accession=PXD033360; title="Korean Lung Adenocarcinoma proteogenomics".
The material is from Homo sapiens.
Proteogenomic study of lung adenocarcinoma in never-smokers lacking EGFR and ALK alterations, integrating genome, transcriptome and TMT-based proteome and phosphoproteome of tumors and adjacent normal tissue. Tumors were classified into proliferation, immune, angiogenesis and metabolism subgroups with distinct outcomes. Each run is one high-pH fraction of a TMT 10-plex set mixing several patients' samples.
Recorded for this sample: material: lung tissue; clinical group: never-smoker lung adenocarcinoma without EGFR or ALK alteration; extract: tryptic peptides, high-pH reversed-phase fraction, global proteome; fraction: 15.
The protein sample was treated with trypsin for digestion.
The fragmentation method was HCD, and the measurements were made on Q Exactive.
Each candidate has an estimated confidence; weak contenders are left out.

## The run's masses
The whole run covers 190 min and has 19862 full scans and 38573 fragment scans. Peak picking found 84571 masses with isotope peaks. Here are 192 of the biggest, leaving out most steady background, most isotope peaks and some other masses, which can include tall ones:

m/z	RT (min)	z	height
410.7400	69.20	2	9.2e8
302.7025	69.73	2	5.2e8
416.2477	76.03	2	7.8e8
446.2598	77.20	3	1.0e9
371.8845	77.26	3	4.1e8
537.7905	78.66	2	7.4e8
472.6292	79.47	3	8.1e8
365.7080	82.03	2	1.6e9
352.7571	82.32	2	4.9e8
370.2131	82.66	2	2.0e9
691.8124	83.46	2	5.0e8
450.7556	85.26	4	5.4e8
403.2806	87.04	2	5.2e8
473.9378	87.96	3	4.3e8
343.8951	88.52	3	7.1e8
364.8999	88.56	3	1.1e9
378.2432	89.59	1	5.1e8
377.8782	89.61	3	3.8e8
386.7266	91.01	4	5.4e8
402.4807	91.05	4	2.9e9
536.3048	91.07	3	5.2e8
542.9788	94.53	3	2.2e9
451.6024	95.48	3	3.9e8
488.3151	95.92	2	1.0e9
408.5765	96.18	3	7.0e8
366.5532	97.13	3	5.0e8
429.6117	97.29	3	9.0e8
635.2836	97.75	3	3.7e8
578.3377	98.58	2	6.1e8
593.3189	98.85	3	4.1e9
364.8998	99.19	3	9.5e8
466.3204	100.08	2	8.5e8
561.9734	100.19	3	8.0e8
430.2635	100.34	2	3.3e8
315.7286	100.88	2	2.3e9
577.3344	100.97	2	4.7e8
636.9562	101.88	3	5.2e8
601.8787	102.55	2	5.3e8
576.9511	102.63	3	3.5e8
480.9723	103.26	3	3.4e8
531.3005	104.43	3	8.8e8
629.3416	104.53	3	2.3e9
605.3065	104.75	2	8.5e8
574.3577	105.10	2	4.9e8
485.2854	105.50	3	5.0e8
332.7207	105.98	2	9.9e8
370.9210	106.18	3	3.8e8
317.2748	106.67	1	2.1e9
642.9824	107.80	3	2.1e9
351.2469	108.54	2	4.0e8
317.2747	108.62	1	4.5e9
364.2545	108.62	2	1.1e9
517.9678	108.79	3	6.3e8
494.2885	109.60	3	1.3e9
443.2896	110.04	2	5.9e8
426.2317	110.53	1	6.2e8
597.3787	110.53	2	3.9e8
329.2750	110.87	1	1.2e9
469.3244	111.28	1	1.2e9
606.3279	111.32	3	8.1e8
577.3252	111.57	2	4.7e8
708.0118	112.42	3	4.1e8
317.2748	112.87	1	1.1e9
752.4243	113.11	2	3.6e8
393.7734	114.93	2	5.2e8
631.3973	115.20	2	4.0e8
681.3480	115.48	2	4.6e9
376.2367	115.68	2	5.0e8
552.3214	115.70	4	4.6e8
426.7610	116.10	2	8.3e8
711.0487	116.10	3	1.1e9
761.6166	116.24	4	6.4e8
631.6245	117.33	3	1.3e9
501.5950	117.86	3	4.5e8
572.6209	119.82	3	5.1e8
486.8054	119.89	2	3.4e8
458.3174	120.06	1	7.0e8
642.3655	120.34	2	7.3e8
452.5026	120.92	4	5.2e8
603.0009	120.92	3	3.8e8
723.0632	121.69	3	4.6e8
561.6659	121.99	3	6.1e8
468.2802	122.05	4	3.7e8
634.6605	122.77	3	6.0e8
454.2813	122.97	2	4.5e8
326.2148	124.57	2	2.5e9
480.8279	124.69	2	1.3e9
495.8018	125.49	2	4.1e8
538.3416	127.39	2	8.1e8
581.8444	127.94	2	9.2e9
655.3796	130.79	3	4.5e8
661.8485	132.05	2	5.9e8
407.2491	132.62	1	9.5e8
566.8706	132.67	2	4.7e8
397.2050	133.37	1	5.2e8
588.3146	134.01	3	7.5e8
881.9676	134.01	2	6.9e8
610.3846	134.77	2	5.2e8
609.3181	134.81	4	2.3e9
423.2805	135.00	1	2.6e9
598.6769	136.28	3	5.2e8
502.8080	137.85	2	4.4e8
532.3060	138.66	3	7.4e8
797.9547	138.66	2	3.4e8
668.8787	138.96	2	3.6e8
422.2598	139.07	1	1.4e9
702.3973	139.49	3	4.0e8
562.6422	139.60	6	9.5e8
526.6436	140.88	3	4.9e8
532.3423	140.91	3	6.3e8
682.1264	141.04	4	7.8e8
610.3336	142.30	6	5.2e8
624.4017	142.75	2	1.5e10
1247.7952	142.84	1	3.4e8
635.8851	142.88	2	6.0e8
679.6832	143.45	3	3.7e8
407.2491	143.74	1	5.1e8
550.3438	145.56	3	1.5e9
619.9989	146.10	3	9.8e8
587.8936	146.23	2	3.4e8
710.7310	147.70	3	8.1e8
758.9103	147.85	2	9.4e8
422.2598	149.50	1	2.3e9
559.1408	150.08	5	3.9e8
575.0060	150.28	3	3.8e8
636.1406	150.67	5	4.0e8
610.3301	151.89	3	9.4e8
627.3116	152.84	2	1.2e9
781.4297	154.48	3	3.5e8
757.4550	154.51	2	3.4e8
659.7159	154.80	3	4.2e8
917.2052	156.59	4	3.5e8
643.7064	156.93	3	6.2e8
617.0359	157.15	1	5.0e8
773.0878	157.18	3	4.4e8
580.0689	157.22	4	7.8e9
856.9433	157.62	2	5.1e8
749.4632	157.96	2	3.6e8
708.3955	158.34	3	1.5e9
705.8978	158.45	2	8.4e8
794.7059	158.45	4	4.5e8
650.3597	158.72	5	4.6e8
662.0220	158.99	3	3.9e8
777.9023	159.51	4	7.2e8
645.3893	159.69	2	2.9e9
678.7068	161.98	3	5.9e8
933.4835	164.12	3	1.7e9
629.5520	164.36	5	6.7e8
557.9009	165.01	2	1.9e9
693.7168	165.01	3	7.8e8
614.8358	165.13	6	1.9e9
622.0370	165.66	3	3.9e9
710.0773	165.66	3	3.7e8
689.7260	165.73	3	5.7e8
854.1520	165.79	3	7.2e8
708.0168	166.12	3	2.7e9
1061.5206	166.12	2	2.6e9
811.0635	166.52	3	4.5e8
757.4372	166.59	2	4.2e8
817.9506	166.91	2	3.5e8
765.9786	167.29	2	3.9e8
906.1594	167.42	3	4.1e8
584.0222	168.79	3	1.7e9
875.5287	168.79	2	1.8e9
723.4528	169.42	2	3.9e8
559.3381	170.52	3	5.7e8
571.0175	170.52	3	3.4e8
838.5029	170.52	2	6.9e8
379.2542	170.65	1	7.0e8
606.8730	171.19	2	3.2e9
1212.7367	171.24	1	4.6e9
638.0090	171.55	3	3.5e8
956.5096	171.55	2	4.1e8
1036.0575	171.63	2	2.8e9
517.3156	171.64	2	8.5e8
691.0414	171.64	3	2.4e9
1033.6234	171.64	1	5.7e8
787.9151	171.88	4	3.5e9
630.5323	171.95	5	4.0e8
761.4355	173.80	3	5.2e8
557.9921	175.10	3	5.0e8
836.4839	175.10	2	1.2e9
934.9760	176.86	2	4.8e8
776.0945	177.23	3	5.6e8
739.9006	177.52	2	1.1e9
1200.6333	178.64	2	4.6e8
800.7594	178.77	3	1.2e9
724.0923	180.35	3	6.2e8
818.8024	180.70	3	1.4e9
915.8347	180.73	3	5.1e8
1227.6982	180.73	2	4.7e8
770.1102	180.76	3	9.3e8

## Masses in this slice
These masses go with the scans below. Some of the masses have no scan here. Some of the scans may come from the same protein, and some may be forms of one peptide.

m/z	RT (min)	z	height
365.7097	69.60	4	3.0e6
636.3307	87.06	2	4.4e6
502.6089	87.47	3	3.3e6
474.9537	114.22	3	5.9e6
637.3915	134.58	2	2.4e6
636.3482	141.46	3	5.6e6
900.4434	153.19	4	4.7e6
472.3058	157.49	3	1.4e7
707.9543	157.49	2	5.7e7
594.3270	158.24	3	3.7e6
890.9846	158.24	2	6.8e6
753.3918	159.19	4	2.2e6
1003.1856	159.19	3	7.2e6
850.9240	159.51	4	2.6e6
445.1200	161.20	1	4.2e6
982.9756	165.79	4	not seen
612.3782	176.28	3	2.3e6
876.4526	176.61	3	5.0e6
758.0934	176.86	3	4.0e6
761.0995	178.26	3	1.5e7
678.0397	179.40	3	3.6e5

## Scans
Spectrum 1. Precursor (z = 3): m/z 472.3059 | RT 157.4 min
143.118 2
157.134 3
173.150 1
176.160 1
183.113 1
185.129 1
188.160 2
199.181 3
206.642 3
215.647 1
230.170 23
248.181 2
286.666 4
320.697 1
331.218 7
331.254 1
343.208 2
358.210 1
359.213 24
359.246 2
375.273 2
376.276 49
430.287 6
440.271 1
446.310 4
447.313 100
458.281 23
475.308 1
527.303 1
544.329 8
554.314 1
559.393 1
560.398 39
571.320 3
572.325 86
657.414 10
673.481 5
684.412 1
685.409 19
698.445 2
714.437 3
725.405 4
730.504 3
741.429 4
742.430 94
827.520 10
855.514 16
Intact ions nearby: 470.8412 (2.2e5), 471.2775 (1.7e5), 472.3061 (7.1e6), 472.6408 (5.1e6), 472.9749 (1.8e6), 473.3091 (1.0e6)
Top candidate: (+229.16)-EVNLGLLAK(+229.16) 99%
Matched peaks:
157.13,internal LA-CO
185.13,internal LA
215.65,y2-NH3²⁺
230.17,intact tag
331.22,a1
359.21,b1
359.25,y1-NH3
376.28,y1
430.29,a2
440.27,b2-H2O
447.31,y2
458.28,b2
544.33,a3
554.31,b3-H2O
560.40,y3
572.33,b3
657.41,a4
673.48,y4
685.41,b4
714.44,a5
725.41,b5-NH3
730.50,y5
742.43,b5
827.52,a6
855.51,b6

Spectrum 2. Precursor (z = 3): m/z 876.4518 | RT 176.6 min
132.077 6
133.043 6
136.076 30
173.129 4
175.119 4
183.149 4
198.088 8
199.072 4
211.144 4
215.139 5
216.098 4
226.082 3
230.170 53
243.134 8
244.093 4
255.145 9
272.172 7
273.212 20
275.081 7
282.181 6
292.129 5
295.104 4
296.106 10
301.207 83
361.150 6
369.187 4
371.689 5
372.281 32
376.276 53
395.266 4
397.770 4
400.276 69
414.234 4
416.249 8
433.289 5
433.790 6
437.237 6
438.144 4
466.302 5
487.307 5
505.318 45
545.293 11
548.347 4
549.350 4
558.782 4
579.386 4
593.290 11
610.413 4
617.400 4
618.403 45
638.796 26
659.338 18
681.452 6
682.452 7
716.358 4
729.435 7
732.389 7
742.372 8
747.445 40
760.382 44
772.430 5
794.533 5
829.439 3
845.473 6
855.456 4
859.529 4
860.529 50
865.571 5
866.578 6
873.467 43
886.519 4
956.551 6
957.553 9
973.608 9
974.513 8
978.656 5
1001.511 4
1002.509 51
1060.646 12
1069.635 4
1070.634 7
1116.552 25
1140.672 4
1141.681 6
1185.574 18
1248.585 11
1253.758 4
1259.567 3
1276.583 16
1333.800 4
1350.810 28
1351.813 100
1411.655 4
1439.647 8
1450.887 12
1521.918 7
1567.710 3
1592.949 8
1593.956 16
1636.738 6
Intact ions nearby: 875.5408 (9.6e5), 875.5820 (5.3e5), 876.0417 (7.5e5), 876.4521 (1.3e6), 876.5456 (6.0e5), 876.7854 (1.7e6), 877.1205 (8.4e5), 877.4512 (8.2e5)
Top candidate: (+229.16)-WENTLENC(+57.02)YQSILELEK(+229.16) 99%
Matched peaks:
133.04,immonium C(cam)
136.08,immonium Y
198.09,internal NT-H2O
215.14,internal TL
216.10,internal NT
226.08,internal EN-H2O
230.17,intact tag
243.13,internal LE
244.09,internal EN
275.08,internal NC(+57.02)
292.13,internal YQ
376.28,y1
416.25,b1
438.14,internal NC(+57.02)Y
487.31,y6²⁺
505.32,y2
545.29,b2
618.40,y3
659.34,b3
729.44,y4-H2O
732.39,a4
742.37,b4-H2O
747.45,y4
760.38,b4
845.47,a5
855.46,b5-H2O
860.53,y5
873.47,b5
973.61,y6
974.51,a6
1002.51,b6
1060.65,y7
1116.55,b7
1248.59,a8
1259.57,b8-NH3
1276.58,b8
1411.66,a9
1439.65,b9
1567.71,b10
1636.74,b11-H2O

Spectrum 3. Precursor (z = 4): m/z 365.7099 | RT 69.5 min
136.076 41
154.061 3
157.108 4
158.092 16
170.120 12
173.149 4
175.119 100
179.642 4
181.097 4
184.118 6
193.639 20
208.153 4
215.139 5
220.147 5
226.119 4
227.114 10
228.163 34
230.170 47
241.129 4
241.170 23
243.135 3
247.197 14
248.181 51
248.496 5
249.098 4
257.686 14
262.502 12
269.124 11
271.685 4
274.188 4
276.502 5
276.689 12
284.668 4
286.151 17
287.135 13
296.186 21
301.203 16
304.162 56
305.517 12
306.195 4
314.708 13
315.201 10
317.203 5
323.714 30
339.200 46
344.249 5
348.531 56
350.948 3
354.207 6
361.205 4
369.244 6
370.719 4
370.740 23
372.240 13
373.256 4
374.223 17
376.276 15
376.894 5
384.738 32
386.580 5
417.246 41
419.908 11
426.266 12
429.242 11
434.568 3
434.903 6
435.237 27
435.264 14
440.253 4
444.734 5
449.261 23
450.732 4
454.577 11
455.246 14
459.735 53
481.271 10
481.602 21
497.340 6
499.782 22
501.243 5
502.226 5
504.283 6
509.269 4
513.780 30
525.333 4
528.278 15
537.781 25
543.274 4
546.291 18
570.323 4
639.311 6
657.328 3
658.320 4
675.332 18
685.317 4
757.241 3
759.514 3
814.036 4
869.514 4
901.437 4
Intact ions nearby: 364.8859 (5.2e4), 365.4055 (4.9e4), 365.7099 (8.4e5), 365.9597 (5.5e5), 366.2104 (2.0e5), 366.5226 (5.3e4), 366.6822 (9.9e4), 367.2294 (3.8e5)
Top candidate: (+229.16)-RGVSREEIER 99%
Matched peaks:
157.11,y1-H2O
158.09,y1-NH3
175.12,y1
193.64,b1²⁺
215.14,internal EI-CO
230.17,intact tag
243.14,internal EI
262.50,b5³⁺
271.69,b3²⁺
286.15,y2-H2O
287.14,y2-NH3
304.16,y2
305.52,b6³⁺
306.20,b4-H2O²⁺
315.20,b4²⁺
348.53,b7³⁺
361.21,precursor-H2O⁴⁺
384.74,b5-NH3²⁺
417.25,y3
426.27,b2-NH3
429.24,b9³⁺
449.26,b6-NH3²⁺
450.73,y7-H2O²⁺
459.74,y7²⁺
502.23,internal SREE
509.27,y8²⁺
513.78,b7-NH3²⁺
525.33,b3-NH3
528.28,y4-H2O
537.78,y9²⁺
546.29,y4
570.32,b8-NH3²⁺
675.33,y5
901.44,y7-NH3

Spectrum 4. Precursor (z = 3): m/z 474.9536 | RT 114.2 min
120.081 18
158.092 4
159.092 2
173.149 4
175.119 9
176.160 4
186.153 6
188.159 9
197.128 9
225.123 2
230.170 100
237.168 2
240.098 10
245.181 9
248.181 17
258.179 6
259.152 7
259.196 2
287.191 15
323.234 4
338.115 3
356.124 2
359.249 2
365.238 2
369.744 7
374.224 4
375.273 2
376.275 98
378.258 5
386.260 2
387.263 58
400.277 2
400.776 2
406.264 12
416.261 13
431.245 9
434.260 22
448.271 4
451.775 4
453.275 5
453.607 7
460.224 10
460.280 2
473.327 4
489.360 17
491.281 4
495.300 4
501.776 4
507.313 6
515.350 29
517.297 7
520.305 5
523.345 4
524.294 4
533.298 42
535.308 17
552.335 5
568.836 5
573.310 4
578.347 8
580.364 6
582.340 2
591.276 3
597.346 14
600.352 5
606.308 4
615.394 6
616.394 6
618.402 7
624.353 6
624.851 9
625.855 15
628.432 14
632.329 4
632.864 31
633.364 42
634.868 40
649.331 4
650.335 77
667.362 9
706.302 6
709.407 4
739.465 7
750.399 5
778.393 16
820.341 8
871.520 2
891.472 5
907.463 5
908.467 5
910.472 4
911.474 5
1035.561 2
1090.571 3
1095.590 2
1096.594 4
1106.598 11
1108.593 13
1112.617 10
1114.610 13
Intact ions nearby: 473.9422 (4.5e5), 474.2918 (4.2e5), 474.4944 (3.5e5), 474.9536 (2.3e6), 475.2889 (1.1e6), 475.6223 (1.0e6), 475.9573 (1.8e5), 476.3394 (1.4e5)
Top candidate: (+229.16)-GFTDQLRK(+229.16) 99%
Matched peaks:
120.08,immonium F
230.17,intact tag
258.18,y2-NH3²⁺
259.20,a1
287.19,b1
323.23,y3²⁺
359.25,y1-NH3
376.28,y1
387.26,y4²⁺
406.26,a2
434.26,b2
495.30,y6²⁺
507.31,a3
515.35,y2-NH3
517.30,b3-H2O
524.29,b7²⁺
535.31,b3
568.84,y7²⁺
628.43,y3-NH3
632.33,b4-H2O
650.34,b4
750.40,a5
778.39,b5
871.52,y5-NH3
891.47,b6

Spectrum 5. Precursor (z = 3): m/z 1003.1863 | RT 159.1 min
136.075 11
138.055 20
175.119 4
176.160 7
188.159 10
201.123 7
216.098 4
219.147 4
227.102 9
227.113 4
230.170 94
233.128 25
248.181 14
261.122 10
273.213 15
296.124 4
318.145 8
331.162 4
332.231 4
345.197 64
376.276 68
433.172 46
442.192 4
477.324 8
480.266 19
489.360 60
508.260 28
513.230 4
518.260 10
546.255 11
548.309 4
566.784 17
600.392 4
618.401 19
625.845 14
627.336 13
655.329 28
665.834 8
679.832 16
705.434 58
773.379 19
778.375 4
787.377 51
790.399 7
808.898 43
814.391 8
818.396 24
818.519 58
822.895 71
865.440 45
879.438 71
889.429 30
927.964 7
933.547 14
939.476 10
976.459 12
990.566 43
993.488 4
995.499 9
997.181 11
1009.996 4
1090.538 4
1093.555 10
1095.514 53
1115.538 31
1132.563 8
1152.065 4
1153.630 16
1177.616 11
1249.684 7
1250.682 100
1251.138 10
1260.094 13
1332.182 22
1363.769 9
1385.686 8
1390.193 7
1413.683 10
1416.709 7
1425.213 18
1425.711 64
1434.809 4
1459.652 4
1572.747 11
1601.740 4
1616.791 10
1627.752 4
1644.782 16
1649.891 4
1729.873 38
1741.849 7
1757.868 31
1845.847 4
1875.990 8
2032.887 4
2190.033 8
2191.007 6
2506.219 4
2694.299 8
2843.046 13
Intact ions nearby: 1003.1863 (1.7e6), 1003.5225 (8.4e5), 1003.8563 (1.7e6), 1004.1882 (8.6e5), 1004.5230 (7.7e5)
Top candidate: (+229.16)-DYFYASRPESQALPYGDISELK(+229.16) 99%
Matched peaks:
136.08,immonium Y
201.12,internal IS
216.10,internal SQ
227.10,internal PE
230.17,intact tag
233.13,internal PY-CO
261.12,internal PY
318.15,internal PYG
345.20,b1
376.28,y1
433.17,internal PYGD
442.19,internal PESQ
480.27,a2
489.36,y2
508.26,b2
513.23,internal PESQA
546.26,internal PYGDI
566.78,b7²⁺
600.39,y3-H2O
618.40,y3
625.85,y9²⁺
627.34,a3
655.33,b3
679.83,b9²⁺
705.43,y4
778.38,b11-H2O²⁺
787.38,b11²⁺
790.40,a4
814.39,b12-NH3²⁺
818.40,b4
818.52,y5
822.90,b12²⁺
879.44,b13²⁺
889.43,b5
927.96,b14²⁺
933.55,y6
976.46,b6
990.57,y7
997.18,precursor-H2O³⁺
1095.51,b17²⁺
1115.54,b7-NH3
1132.56,b7
1152.07,b18²⁺
1153.63,y8
1250.68,y9
1260.09,b20²⁺
1332.18,y21²⁺
1363.77,y10
1434.81,y11
1616.79,a12
1627.75,b12-NH3
1644.78,b12
1649.89,y13
1729.87,a13
1757.87,b13
1875.99,y15
2190.03,b17

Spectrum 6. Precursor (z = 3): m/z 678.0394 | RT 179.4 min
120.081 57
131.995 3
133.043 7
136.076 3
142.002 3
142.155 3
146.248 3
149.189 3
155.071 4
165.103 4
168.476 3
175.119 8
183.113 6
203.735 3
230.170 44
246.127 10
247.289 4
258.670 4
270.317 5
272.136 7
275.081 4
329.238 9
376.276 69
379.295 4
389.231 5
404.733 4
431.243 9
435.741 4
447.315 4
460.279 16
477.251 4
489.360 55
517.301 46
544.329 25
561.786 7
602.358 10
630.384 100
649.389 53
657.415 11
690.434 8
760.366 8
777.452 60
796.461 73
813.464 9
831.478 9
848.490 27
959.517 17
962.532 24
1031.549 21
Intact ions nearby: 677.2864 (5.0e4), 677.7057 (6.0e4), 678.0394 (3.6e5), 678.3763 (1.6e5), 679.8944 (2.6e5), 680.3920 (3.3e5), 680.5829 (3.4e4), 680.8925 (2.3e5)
Top candidate: (+229.16)-VMGIFANC(+57.02)IFC(+57.02)LK(+229.16) selected as M+1 99%
Matched peaks:
120.08,immonium F
133.04,immonium C(cam)
230.17,intact tag
275.08,internal NC(+57.02)
329.24,b1
376.28,y1
460.28,b2
489.36,y2
517.30,b3
630.38,b4
649.39,y3
777.45,b5
796.46,y4
848.49,b6
962.53,b7

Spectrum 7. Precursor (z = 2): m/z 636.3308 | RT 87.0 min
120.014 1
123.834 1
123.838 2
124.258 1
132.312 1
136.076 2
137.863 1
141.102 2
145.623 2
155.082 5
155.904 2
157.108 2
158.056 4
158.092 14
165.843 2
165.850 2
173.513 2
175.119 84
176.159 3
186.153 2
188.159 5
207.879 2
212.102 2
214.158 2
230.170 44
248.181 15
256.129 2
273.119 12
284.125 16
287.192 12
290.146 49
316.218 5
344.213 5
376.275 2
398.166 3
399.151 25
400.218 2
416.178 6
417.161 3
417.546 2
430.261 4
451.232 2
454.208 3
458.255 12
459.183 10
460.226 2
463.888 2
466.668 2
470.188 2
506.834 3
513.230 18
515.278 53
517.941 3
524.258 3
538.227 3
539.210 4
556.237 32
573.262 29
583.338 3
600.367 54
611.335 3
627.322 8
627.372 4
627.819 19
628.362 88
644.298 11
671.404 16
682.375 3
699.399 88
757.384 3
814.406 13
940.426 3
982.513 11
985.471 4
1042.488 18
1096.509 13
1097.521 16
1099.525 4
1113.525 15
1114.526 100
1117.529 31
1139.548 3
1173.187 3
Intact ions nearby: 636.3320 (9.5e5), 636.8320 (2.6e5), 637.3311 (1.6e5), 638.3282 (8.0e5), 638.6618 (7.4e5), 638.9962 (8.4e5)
Top candidate: (+229.16)-GGNGLAPGEDR 99%
Matched peaks:
155.08,internal PG
157.11,y1-H2O
158.09,y1-NH3
175.12,y1
230.17,intact tag
273.12,y2-NH3
284.13,internal PGE
287.19,b1
290.15,y2
316.22,a2
344.21,b2
399.15,internal PGED
430.26,a3
458.26,b3
459.18,y4-NH3
515.28,b4
556.24,y5-NH3
573.26,y5
600.37,a5
611.34,b5-NH3
627.32,precursor-H2O²⁺
627.82,precursor-NH3²⁺
628.36,b5
644.30,y6
671.40,a6
682.38,b6-NH3
699.40,b6
757.38,y7
814.41,y8
982.51,b9
985.47,y10

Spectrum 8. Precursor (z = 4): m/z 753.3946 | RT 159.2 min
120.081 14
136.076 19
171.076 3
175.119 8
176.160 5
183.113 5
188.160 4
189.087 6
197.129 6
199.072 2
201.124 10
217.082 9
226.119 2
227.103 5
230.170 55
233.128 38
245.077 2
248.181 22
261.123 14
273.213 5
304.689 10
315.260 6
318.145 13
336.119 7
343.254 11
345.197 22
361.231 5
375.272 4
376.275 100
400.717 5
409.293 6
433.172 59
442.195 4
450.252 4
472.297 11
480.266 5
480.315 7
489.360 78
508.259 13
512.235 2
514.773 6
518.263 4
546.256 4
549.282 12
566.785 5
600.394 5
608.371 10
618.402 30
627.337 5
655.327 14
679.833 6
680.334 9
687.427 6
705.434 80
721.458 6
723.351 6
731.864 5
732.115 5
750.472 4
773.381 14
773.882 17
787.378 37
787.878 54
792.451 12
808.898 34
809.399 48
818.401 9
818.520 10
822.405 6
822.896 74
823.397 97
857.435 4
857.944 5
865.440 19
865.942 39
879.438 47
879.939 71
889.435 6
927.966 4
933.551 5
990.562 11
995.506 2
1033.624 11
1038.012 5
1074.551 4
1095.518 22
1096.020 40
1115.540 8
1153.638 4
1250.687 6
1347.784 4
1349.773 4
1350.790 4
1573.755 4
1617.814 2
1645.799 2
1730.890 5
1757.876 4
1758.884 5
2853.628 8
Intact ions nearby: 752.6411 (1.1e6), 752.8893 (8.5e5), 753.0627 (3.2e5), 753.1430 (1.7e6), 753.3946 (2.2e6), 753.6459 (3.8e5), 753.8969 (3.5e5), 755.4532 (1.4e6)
Top candidate: (+229.16)-DYFYASRPESQALPYGDISELK(+229.16) selected as M+3 99%
Matched peaks:
120.08,immonium F
136.08,immonium Y
183.11,internal IS-H2O
189.09,internal ES-CO
199.07,internal ES-H2O
201.12,internal IS
217.08,internal ES
227.10,internal PE
230.17,intact tag
233.13,internal PY-CO
261.12,internal PY
318.15,internal PYG
336.12,internal YGD
345.20,b1
376.28,y1
433.17,internal PYGD
442.20,internal PESQ
480.27,a2
489.36,y2
508.26,b2
546.26,internal PYGDI
566.79,b7²⁺
600.39,y3-H2O
618.40,y3
627.34,a3
655.33,b3
679.83,b9²⁺
680.33,b9²⁺ isotope
687.43,y4-H2O
705.43,y4
723.35,b10²⁺
787.38,b11²⁺
787.88,b11²⁺ isotope
818.40,b4
818.52,y5
822.90,b12²⁺
823.40,b12²⁺ isotope
879.44,b13²⁺
879.94,b13²⁺ isotope
889.44,b5
927.97,b14²⁺
933.55,y6
990.56,y7
1038.01,b16²⁺
1095.52,b17²⁺
1096.02,b17²⁺ isotope
1115.54,b7-NH3
1153.64,y8
1250.69,y9
1573.76,b11
1757.88,b13
1758.88,b13 isotope

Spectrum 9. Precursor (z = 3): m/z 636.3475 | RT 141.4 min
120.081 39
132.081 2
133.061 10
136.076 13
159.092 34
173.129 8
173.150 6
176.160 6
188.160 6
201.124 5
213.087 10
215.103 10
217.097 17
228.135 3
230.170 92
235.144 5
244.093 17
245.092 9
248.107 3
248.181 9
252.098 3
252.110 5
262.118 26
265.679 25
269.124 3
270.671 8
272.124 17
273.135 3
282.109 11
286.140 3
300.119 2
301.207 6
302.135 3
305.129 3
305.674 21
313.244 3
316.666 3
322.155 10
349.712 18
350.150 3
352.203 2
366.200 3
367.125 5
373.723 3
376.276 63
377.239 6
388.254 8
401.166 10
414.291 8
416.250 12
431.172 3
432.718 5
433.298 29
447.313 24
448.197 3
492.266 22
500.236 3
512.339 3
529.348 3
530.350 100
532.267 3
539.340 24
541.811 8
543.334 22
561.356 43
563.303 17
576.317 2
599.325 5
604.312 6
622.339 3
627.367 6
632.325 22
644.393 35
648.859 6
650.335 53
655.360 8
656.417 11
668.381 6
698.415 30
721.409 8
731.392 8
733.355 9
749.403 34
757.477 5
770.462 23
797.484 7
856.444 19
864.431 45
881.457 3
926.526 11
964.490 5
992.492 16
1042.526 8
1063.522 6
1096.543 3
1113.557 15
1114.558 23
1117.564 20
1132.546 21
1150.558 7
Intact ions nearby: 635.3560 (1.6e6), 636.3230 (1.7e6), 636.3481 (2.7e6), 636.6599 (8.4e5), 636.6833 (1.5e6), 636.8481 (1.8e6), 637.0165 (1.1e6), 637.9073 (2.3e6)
Top candidate: (+229.16)-FDASVDQASINPGK(+229.16) 99%
Matched peaks:
120.08,immonium F
173.13,internal SI-CO
201.12,internal SI
215.10,internal VD
228.14,internal IN
230.17,intact tag
244.09,internal DQ
265.68,y3²⁺
269.12,internal NPG
302.14,internal SVD
376.28,y1
377.24,b1
433.30,y2
492.27,b2
512.34,y3-H2O
530.35,y3
563.30,b3
622.34,a4
627.37,y4-NH3
632.33,b4-H2O
644.39,y4
650.34,b4
721.41,a5
731.39,b5-H2O
749.40,b5
757.48,y5
864.43,b6
964.49,a7
992.49,b7
1063.52,b8
1132.55,b9-H2O
1150.56,b9

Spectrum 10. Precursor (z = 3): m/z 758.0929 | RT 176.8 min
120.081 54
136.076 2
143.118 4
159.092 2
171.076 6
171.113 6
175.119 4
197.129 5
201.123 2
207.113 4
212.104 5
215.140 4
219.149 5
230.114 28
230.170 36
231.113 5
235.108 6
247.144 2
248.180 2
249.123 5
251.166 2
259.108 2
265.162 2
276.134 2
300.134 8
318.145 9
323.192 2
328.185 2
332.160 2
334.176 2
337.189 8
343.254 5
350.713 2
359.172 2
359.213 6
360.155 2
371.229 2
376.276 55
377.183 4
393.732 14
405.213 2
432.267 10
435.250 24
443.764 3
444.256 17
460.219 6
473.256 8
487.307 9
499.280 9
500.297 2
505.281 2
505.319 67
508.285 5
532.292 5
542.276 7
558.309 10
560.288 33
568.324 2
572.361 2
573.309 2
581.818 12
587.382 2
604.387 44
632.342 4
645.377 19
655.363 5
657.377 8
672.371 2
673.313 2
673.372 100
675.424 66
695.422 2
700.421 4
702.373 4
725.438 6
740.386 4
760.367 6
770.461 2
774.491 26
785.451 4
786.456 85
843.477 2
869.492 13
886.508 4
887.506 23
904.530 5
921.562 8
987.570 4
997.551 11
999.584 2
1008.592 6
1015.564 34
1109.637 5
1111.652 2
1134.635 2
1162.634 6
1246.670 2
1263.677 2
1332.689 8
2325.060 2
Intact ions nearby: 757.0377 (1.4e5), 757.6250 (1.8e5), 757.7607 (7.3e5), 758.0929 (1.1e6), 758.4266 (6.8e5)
Top candidate: (+229.16)-ENSLITQFTSFVAVEK(+229.16) selected as M+1 99%
Matched peaks:
120.08,immonium F
143.12,internal VA-CO
171.11,internal VA
197.13,internal IT-H2O
201.12,internal SL
207.11,internal SF-CO
212.10,internal TQ-H2O
215.14,internal IT
219.15,internal FV-CO
230.11,internal TQ
230.17,intact tag
231.11,internal FT-H2O
235.11,internal SF
247.14,internal FV
249.12,internal FT
276.13,internal QF
334.18,internal SFV
359.17,internal TQF-H2O
359.21,b1
376.28,y1
377.18,internal TQF
405.21,internal SFVA
473.26,b2
487.31,y2-H2O
505.32,y2
532.29,a3
542.28,b3-H2O
560.29,b3
604.39,y3
645.38,a4
655.36,b4-H2O
673.37,b4
675.42,y4
774.49,y5
786.46,b5
869.49,b6-H2O
887.51,b6
904.53,y6-NH3
921.56,y6
987.57,a7
997.55,b7-H2O
1008.59,y7
1015.56,b7
1109.64,y8
1134.64,a8
1162.63,b8
1263.68,b9
1332.69,b10-H2O

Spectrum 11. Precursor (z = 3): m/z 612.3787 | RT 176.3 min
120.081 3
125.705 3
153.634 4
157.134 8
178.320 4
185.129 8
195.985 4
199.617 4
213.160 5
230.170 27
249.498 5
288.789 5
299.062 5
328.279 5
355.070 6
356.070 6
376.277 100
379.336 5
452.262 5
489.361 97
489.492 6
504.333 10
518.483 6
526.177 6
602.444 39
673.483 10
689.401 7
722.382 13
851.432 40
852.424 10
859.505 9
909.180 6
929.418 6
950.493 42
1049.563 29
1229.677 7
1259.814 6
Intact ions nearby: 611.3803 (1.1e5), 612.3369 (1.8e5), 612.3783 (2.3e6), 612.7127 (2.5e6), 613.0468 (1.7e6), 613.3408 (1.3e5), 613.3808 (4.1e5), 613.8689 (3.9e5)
Top candidate: ALTGHLEEVVLALLK(+229.16) 99%
Matched peaks:
157.13,a2
185.13,b2
213.16,internal VL
230.17,intact tag
376.28,y1
489.36,y2
602.44,y3
673.48,y4
722.38,b7
851.43,b8
950.49,b9
1049.56,b10

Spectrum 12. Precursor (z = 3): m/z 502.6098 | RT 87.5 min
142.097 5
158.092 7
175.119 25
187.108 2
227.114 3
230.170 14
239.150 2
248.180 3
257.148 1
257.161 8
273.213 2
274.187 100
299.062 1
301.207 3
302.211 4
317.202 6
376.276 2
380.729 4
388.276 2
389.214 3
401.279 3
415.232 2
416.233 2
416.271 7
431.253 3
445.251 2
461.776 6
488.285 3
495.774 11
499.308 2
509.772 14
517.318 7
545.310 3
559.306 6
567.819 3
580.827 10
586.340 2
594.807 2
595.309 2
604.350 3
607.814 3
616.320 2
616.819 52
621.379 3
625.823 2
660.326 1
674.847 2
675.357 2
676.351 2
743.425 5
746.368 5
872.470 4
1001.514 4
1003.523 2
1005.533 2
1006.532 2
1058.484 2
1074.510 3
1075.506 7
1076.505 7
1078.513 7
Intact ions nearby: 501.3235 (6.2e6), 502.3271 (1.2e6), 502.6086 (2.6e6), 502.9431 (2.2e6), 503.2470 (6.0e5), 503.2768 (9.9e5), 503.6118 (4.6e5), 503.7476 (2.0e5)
Top candidate: (+229.16)-SVTSREEVDVR 99%
Matched peaks:
158.09,y1-NH3
175.12,y1
230.17,intact tag
257.16,y2-NH3
274.19,y2
317.20,b1
380.73,b5²⁺
388.28,a2
389.21,y3
416.27,b2
445.25,b6²⁺
488.29,y4
499.31,b3-H2O
509.77,b7²⁺
517.32,b3
559.31,b8²⁺
586.34,b4-H2O
595.31,y10²⁺
604.35,b4
607.81,b9-H2O²⁺
616.82,b9²⁺
743.43,b5-NH3
746.37,y6
872.47,b6-NH3
1001.51,b7-NH3

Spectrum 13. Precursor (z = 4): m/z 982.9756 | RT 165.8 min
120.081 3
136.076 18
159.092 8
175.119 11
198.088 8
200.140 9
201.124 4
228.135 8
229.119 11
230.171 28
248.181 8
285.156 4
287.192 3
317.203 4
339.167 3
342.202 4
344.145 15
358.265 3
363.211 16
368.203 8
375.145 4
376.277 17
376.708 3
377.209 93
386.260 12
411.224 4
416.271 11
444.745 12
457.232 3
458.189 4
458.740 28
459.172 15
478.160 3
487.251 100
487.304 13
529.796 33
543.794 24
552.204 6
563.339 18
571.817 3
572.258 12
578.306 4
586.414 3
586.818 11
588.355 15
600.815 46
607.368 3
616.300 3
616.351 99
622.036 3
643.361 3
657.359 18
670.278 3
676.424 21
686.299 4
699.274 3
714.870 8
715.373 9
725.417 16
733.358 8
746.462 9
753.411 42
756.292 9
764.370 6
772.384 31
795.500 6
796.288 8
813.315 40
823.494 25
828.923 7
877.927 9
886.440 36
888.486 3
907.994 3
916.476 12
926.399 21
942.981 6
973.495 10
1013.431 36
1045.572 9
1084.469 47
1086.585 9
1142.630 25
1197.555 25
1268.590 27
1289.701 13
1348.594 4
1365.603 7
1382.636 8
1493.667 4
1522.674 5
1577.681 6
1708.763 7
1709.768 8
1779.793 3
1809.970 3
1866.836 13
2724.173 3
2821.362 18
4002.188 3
Top candidate: (+229.16)-GVTEHYGINIDDIDLISANM(+15.99)ENALASIGGFC(+57.02)C(+57.02)GR selected as M+1 85%
Matched peaks:
120.08,immonium F
136.08,immonium Y
175.12,y1
200.14,internal IN-CO
201.12,internal VT
228.14,internal IN
229.12,internal ID
230.17,intact tag
285.16,internal GIN
287.19,b1
342.20,internal IDL
344.15,internal IDD
358.27,a2
368.20,b5-H2O²⁺
375.15,y3-NH3
377.21,b5²⁺
386.26,b2
457.23,internal IDDI
458.19,internal NIDD
458.74,b6²⁺
459.17,internal DDID
487.25,b7²⁺
487.30,b3
543.79,b8²⁺
552.20,y4
588.36,a4
600.82,b9²⁺
616.35,b4
657.36,b10²⁺
699.27,y5
714.87,b11²⁺
715.37,b11²⁺ isotope
725.42,a5
753.41,b5
756.29,y6
772.38,b12²⁺
796.29,y7-NH3
813.32,y7
828.92,b13²⁺
877.93,b14-NH3²⁺
886.44,b14²⁺
888.49,a6
916.48,b6
926.40,y8
942.98,b15²⁺
973.50,b7
1013.43,y9
1084.47,y10
1086.59,b8
1197.56,y11
1268.59,y12
1365.60,y13-NH3
1382.64,y13
1493.67,y14-H2O
1708.76,y16-CH4SO
1709.77,y16-CH4SO isotope
1779.79,y17-CH4SO
1866.84,y18-CH4SO

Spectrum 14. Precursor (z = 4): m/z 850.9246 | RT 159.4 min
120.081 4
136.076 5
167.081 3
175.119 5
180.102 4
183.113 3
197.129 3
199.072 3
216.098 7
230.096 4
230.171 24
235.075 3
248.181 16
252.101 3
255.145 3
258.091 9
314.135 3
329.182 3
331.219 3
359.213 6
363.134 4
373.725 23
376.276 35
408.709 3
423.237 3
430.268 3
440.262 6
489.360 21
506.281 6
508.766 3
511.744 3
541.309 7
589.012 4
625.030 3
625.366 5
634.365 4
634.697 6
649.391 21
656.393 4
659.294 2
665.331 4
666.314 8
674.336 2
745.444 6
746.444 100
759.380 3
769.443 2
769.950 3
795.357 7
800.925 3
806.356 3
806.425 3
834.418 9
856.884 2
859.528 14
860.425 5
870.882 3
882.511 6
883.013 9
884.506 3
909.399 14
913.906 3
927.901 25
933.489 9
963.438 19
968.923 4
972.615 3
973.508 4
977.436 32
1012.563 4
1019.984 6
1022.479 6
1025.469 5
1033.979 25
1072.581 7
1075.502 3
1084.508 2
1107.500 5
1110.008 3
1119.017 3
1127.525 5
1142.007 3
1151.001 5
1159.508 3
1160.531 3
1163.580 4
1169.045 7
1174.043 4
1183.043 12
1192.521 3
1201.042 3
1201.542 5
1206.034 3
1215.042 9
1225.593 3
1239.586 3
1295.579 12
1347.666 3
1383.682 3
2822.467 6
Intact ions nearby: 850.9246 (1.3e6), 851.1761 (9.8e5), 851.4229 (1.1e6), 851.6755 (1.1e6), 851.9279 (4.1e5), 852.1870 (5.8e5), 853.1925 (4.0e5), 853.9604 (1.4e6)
Top candidate: (+229.16)-EFC(+57.02)ENLSADC(+57.02)RENVIM(+15.99)SQILPC(+57.02)IK(+229.16) 99%
Matched peaks:
120.08,immonium F
216.10,internal SQ
230.10,internal PC(+57.02)-CO
230.17,intact tag
235.08,internal M(+15.99)S
258.09,internal PC(+57.02)
329.18,internal SQI
331.22,a1
359.21,b1
363.13,internal M(+15.99)SQ
373.73,y4²⁺
376.28,y1
430.27,y5²⁺
489.36,y2
506.28,b2
649.39,y3
666.31,b3
746.44,y4
795.36,b4
806.36,b11²⁺
859.53,y5
870.88,b12²⁺
909.40,b5
927.90,b13²⁺
968.92,b14-NH3²⁺
972.62,y6
977.44,b14²⁺
1022.48,b6
1025.47,b15-NH3²⁺
1033.98,b15²⁺
1107.50,b16²⁺
1142.01,b17-H2O²⁺
1206.03,b18-H2O²⁺
1215.04,b18²⁺
1295.58,b9

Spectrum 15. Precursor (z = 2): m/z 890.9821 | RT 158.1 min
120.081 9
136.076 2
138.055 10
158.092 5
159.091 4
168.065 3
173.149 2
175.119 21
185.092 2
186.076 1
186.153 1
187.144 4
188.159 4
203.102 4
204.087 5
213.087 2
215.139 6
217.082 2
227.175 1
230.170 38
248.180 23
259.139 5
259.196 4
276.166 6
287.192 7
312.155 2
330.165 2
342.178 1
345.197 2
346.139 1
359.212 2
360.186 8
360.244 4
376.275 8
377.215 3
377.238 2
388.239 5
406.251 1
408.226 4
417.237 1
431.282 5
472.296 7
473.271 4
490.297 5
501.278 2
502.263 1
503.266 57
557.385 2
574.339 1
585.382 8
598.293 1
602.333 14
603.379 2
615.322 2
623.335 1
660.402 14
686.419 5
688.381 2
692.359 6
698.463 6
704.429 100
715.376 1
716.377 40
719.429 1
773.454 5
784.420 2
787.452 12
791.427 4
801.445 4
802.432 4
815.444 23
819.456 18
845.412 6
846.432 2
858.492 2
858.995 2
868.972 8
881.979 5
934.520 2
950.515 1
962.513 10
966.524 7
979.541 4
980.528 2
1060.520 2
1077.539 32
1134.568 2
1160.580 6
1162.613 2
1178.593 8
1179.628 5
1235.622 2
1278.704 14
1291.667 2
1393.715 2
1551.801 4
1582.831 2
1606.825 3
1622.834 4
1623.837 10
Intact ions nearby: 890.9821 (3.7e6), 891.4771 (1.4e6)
Top candidate: (+229.16)-GTDVNVFN(+0.98)TILTTR 99%
Matched peaks:
120.08,immonium F
158.09,y1-NH3
175.12,y1
185.09,internal TT-H2O
187.14,internal TI-CO
203.10,internal TT
215.14,internal TI
217.08,internal TD
227.18,internal IL
230.17,intact tag
259.14,y2-NH3
259.20,a1
276.17,y2
287.19,b1
312.16,internal N(+0.98)TI-H2O
330.17,internal N(+0.98)TI
360.19,y3-NH3
360.24,a2
377.22,y3
388.24,b2
473.27,y4-NH3
490.30,y4
503.27,b3
574.34,a4
602.33,b4
603.38,y5
686.42,y6-H2O
688.38,a5
704.43,y6
716.38,b5
787.45,a6
801.45,y7-H2O
802.43,y7-NH3
815.44,b6
819.46,y7
881.98,precursor-H2O²⁺
934.52,a7
962.51,b7
966.52,y8
1060.52,b8-NH3
1077.54,b8
1160.58,b9-H2O
1162.61,y10-NH3
1178.59,b9
1179.63,y10
1278.70,y11
1291.67,b10

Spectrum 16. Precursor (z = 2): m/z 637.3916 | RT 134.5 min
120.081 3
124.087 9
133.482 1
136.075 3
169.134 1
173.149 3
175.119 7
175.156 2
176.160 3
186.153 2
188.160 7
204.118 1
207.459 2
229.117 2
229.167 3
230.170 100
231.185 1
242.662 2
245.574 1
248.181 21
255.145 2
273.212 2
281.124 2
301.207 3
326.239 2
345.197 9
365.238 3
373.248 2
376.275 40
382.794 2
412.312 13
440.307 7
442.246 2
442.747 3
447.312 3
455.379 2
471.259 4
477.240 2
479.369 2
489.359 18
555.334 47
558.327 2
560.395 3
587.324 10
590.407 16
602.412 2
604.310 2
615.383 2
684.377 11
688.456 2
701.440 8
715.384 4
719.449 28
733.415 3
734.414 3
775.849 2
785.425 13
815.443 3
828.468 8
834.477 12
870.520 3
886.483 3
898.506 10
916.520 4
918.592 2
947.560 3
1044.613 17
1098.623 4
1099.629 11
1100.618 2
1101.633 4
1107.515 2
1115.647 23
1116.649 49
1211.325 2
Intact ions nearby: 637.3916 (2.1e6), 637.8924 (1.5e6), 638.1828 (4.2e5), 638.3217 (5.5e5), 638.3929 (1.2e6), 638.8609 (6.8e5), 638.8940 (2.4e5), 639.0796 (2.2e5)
Top candidate: (+229.16)-PLDETLK(+229.16) 99%
Matched peaks:
230.17,intact tag
376.28,y1
412.31,a2
440.31,b2
489.36,y2
555.33,b3
590.41,y3
684.38,b4
701.44,y4-H2O
719.45,y4
785.43,b5
834.48,y5
898.51,b6
947.56,y6

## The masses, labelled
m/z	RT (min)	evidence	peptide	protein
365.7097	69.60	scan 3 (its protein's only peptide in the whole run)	(+229.16)-RGVSREEIER	DAPK2 (or a close relative) (rests on one peptide)
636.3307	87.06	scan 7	(+229.16)-GGNGLAPGEDR	GALNT7
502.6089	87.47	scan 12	(+229.16)-SVTSREEVDVR	HARS1
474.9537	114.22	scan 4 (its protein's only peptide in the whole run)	(+229.16)-GFTDQLRK(+229.16)	AGO3 (rests on one peptide)
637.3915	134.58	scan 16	(+229.16)-PLDETLK(+229.16)	ANXA1
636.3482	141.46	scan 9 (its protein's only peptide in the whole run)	(+229.16)-FDASVDQASINPGK(+229.16)	HK3 (rests on one peptide)
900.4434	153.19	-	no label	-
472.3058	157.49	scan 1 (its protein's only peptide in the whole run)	(+229.16)-EVNLGLLAK(+229.16)	PARP4 (rests on one peptide)
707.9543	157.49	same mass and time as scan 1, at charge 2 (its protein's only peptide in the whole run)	(+229.16)-EVNLGLLAK(+229.16)	PARP4 (rests on one peptide)
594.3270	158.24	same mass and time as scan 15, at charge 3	(+229.16)-GTDVNVFN(+0.98)TILTTR	ANXA1
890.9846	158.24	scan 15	(+229.16)-GTDVNVFN(+0.98)TILTTR	ANXA1
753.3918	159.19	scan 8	(+229.16)-DYFYASRPESQALPYGDISELK(+229.16) selected as M+3	GALNT7
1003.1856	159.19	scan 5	(+229.16)-DYFYASRPESQALPYGDISELK(+229.16)	GALNT7
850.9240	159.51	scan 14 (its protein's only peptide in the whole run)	(+229.16)-EFC(+57.02)ENLSADC(+57.02)RENVIM(+15.99)SQILPC(+57.02)IK(+229.16)	PPP2R1A (rests on one peptide)
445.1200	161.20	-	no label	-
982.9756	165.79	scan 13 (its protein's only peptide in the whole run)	(+229.16)-GVTEHYGINIDDIDLISANM(+15.99)ENALASIGGFC(+57.02)C(+57.02)GR selected as M+1	SPTLC1 (rests on one peptide)
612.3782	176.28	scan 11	ALTGHLEEVVLALLK(+229.16)	ANXA1
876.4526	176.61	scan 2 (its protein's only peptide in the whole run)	(+229.16)-WENTLENC(+57.02)YQSILELEK(+229.16)	NOSTRIN (rests on one peptide)
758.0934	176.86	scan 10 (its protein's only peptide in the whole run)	(+229.16)-ENSLITQFTSFVAVEK(+229.16) selected as M+1	PARP4 (rests on one peptide)
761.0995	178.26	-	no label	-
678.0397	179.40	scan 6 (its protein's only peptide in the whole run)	(+229.16)-VMGIFANC(+57.02)IFC(+57.02)LK(+229.16) selected as M+1	PARP4 (rests on one peptide)

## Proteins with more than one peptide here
- Scans 1, 6 and 10: 3 peptides of Protein mono-ADP-ribosyltransferase PARP4 (PARP4, Q9UKK3). These scans cover residues 2-14, 337-345 and 1165-1180 of its 1724 residues.
- Scans 5, 7 and 8: 2 peptides of N-acetylgalactosaminyltransferase 7 (GALNT7, Q86SF2). These scans cover residues 55-65 and 478-499 of its 657 residues.
- Scans 11, 15 and 16: 3 peptides of Annexin A1 (ANXA1, P04083). These scans cover residues 91-97, 99-113 and 215-228 of its 346 residues.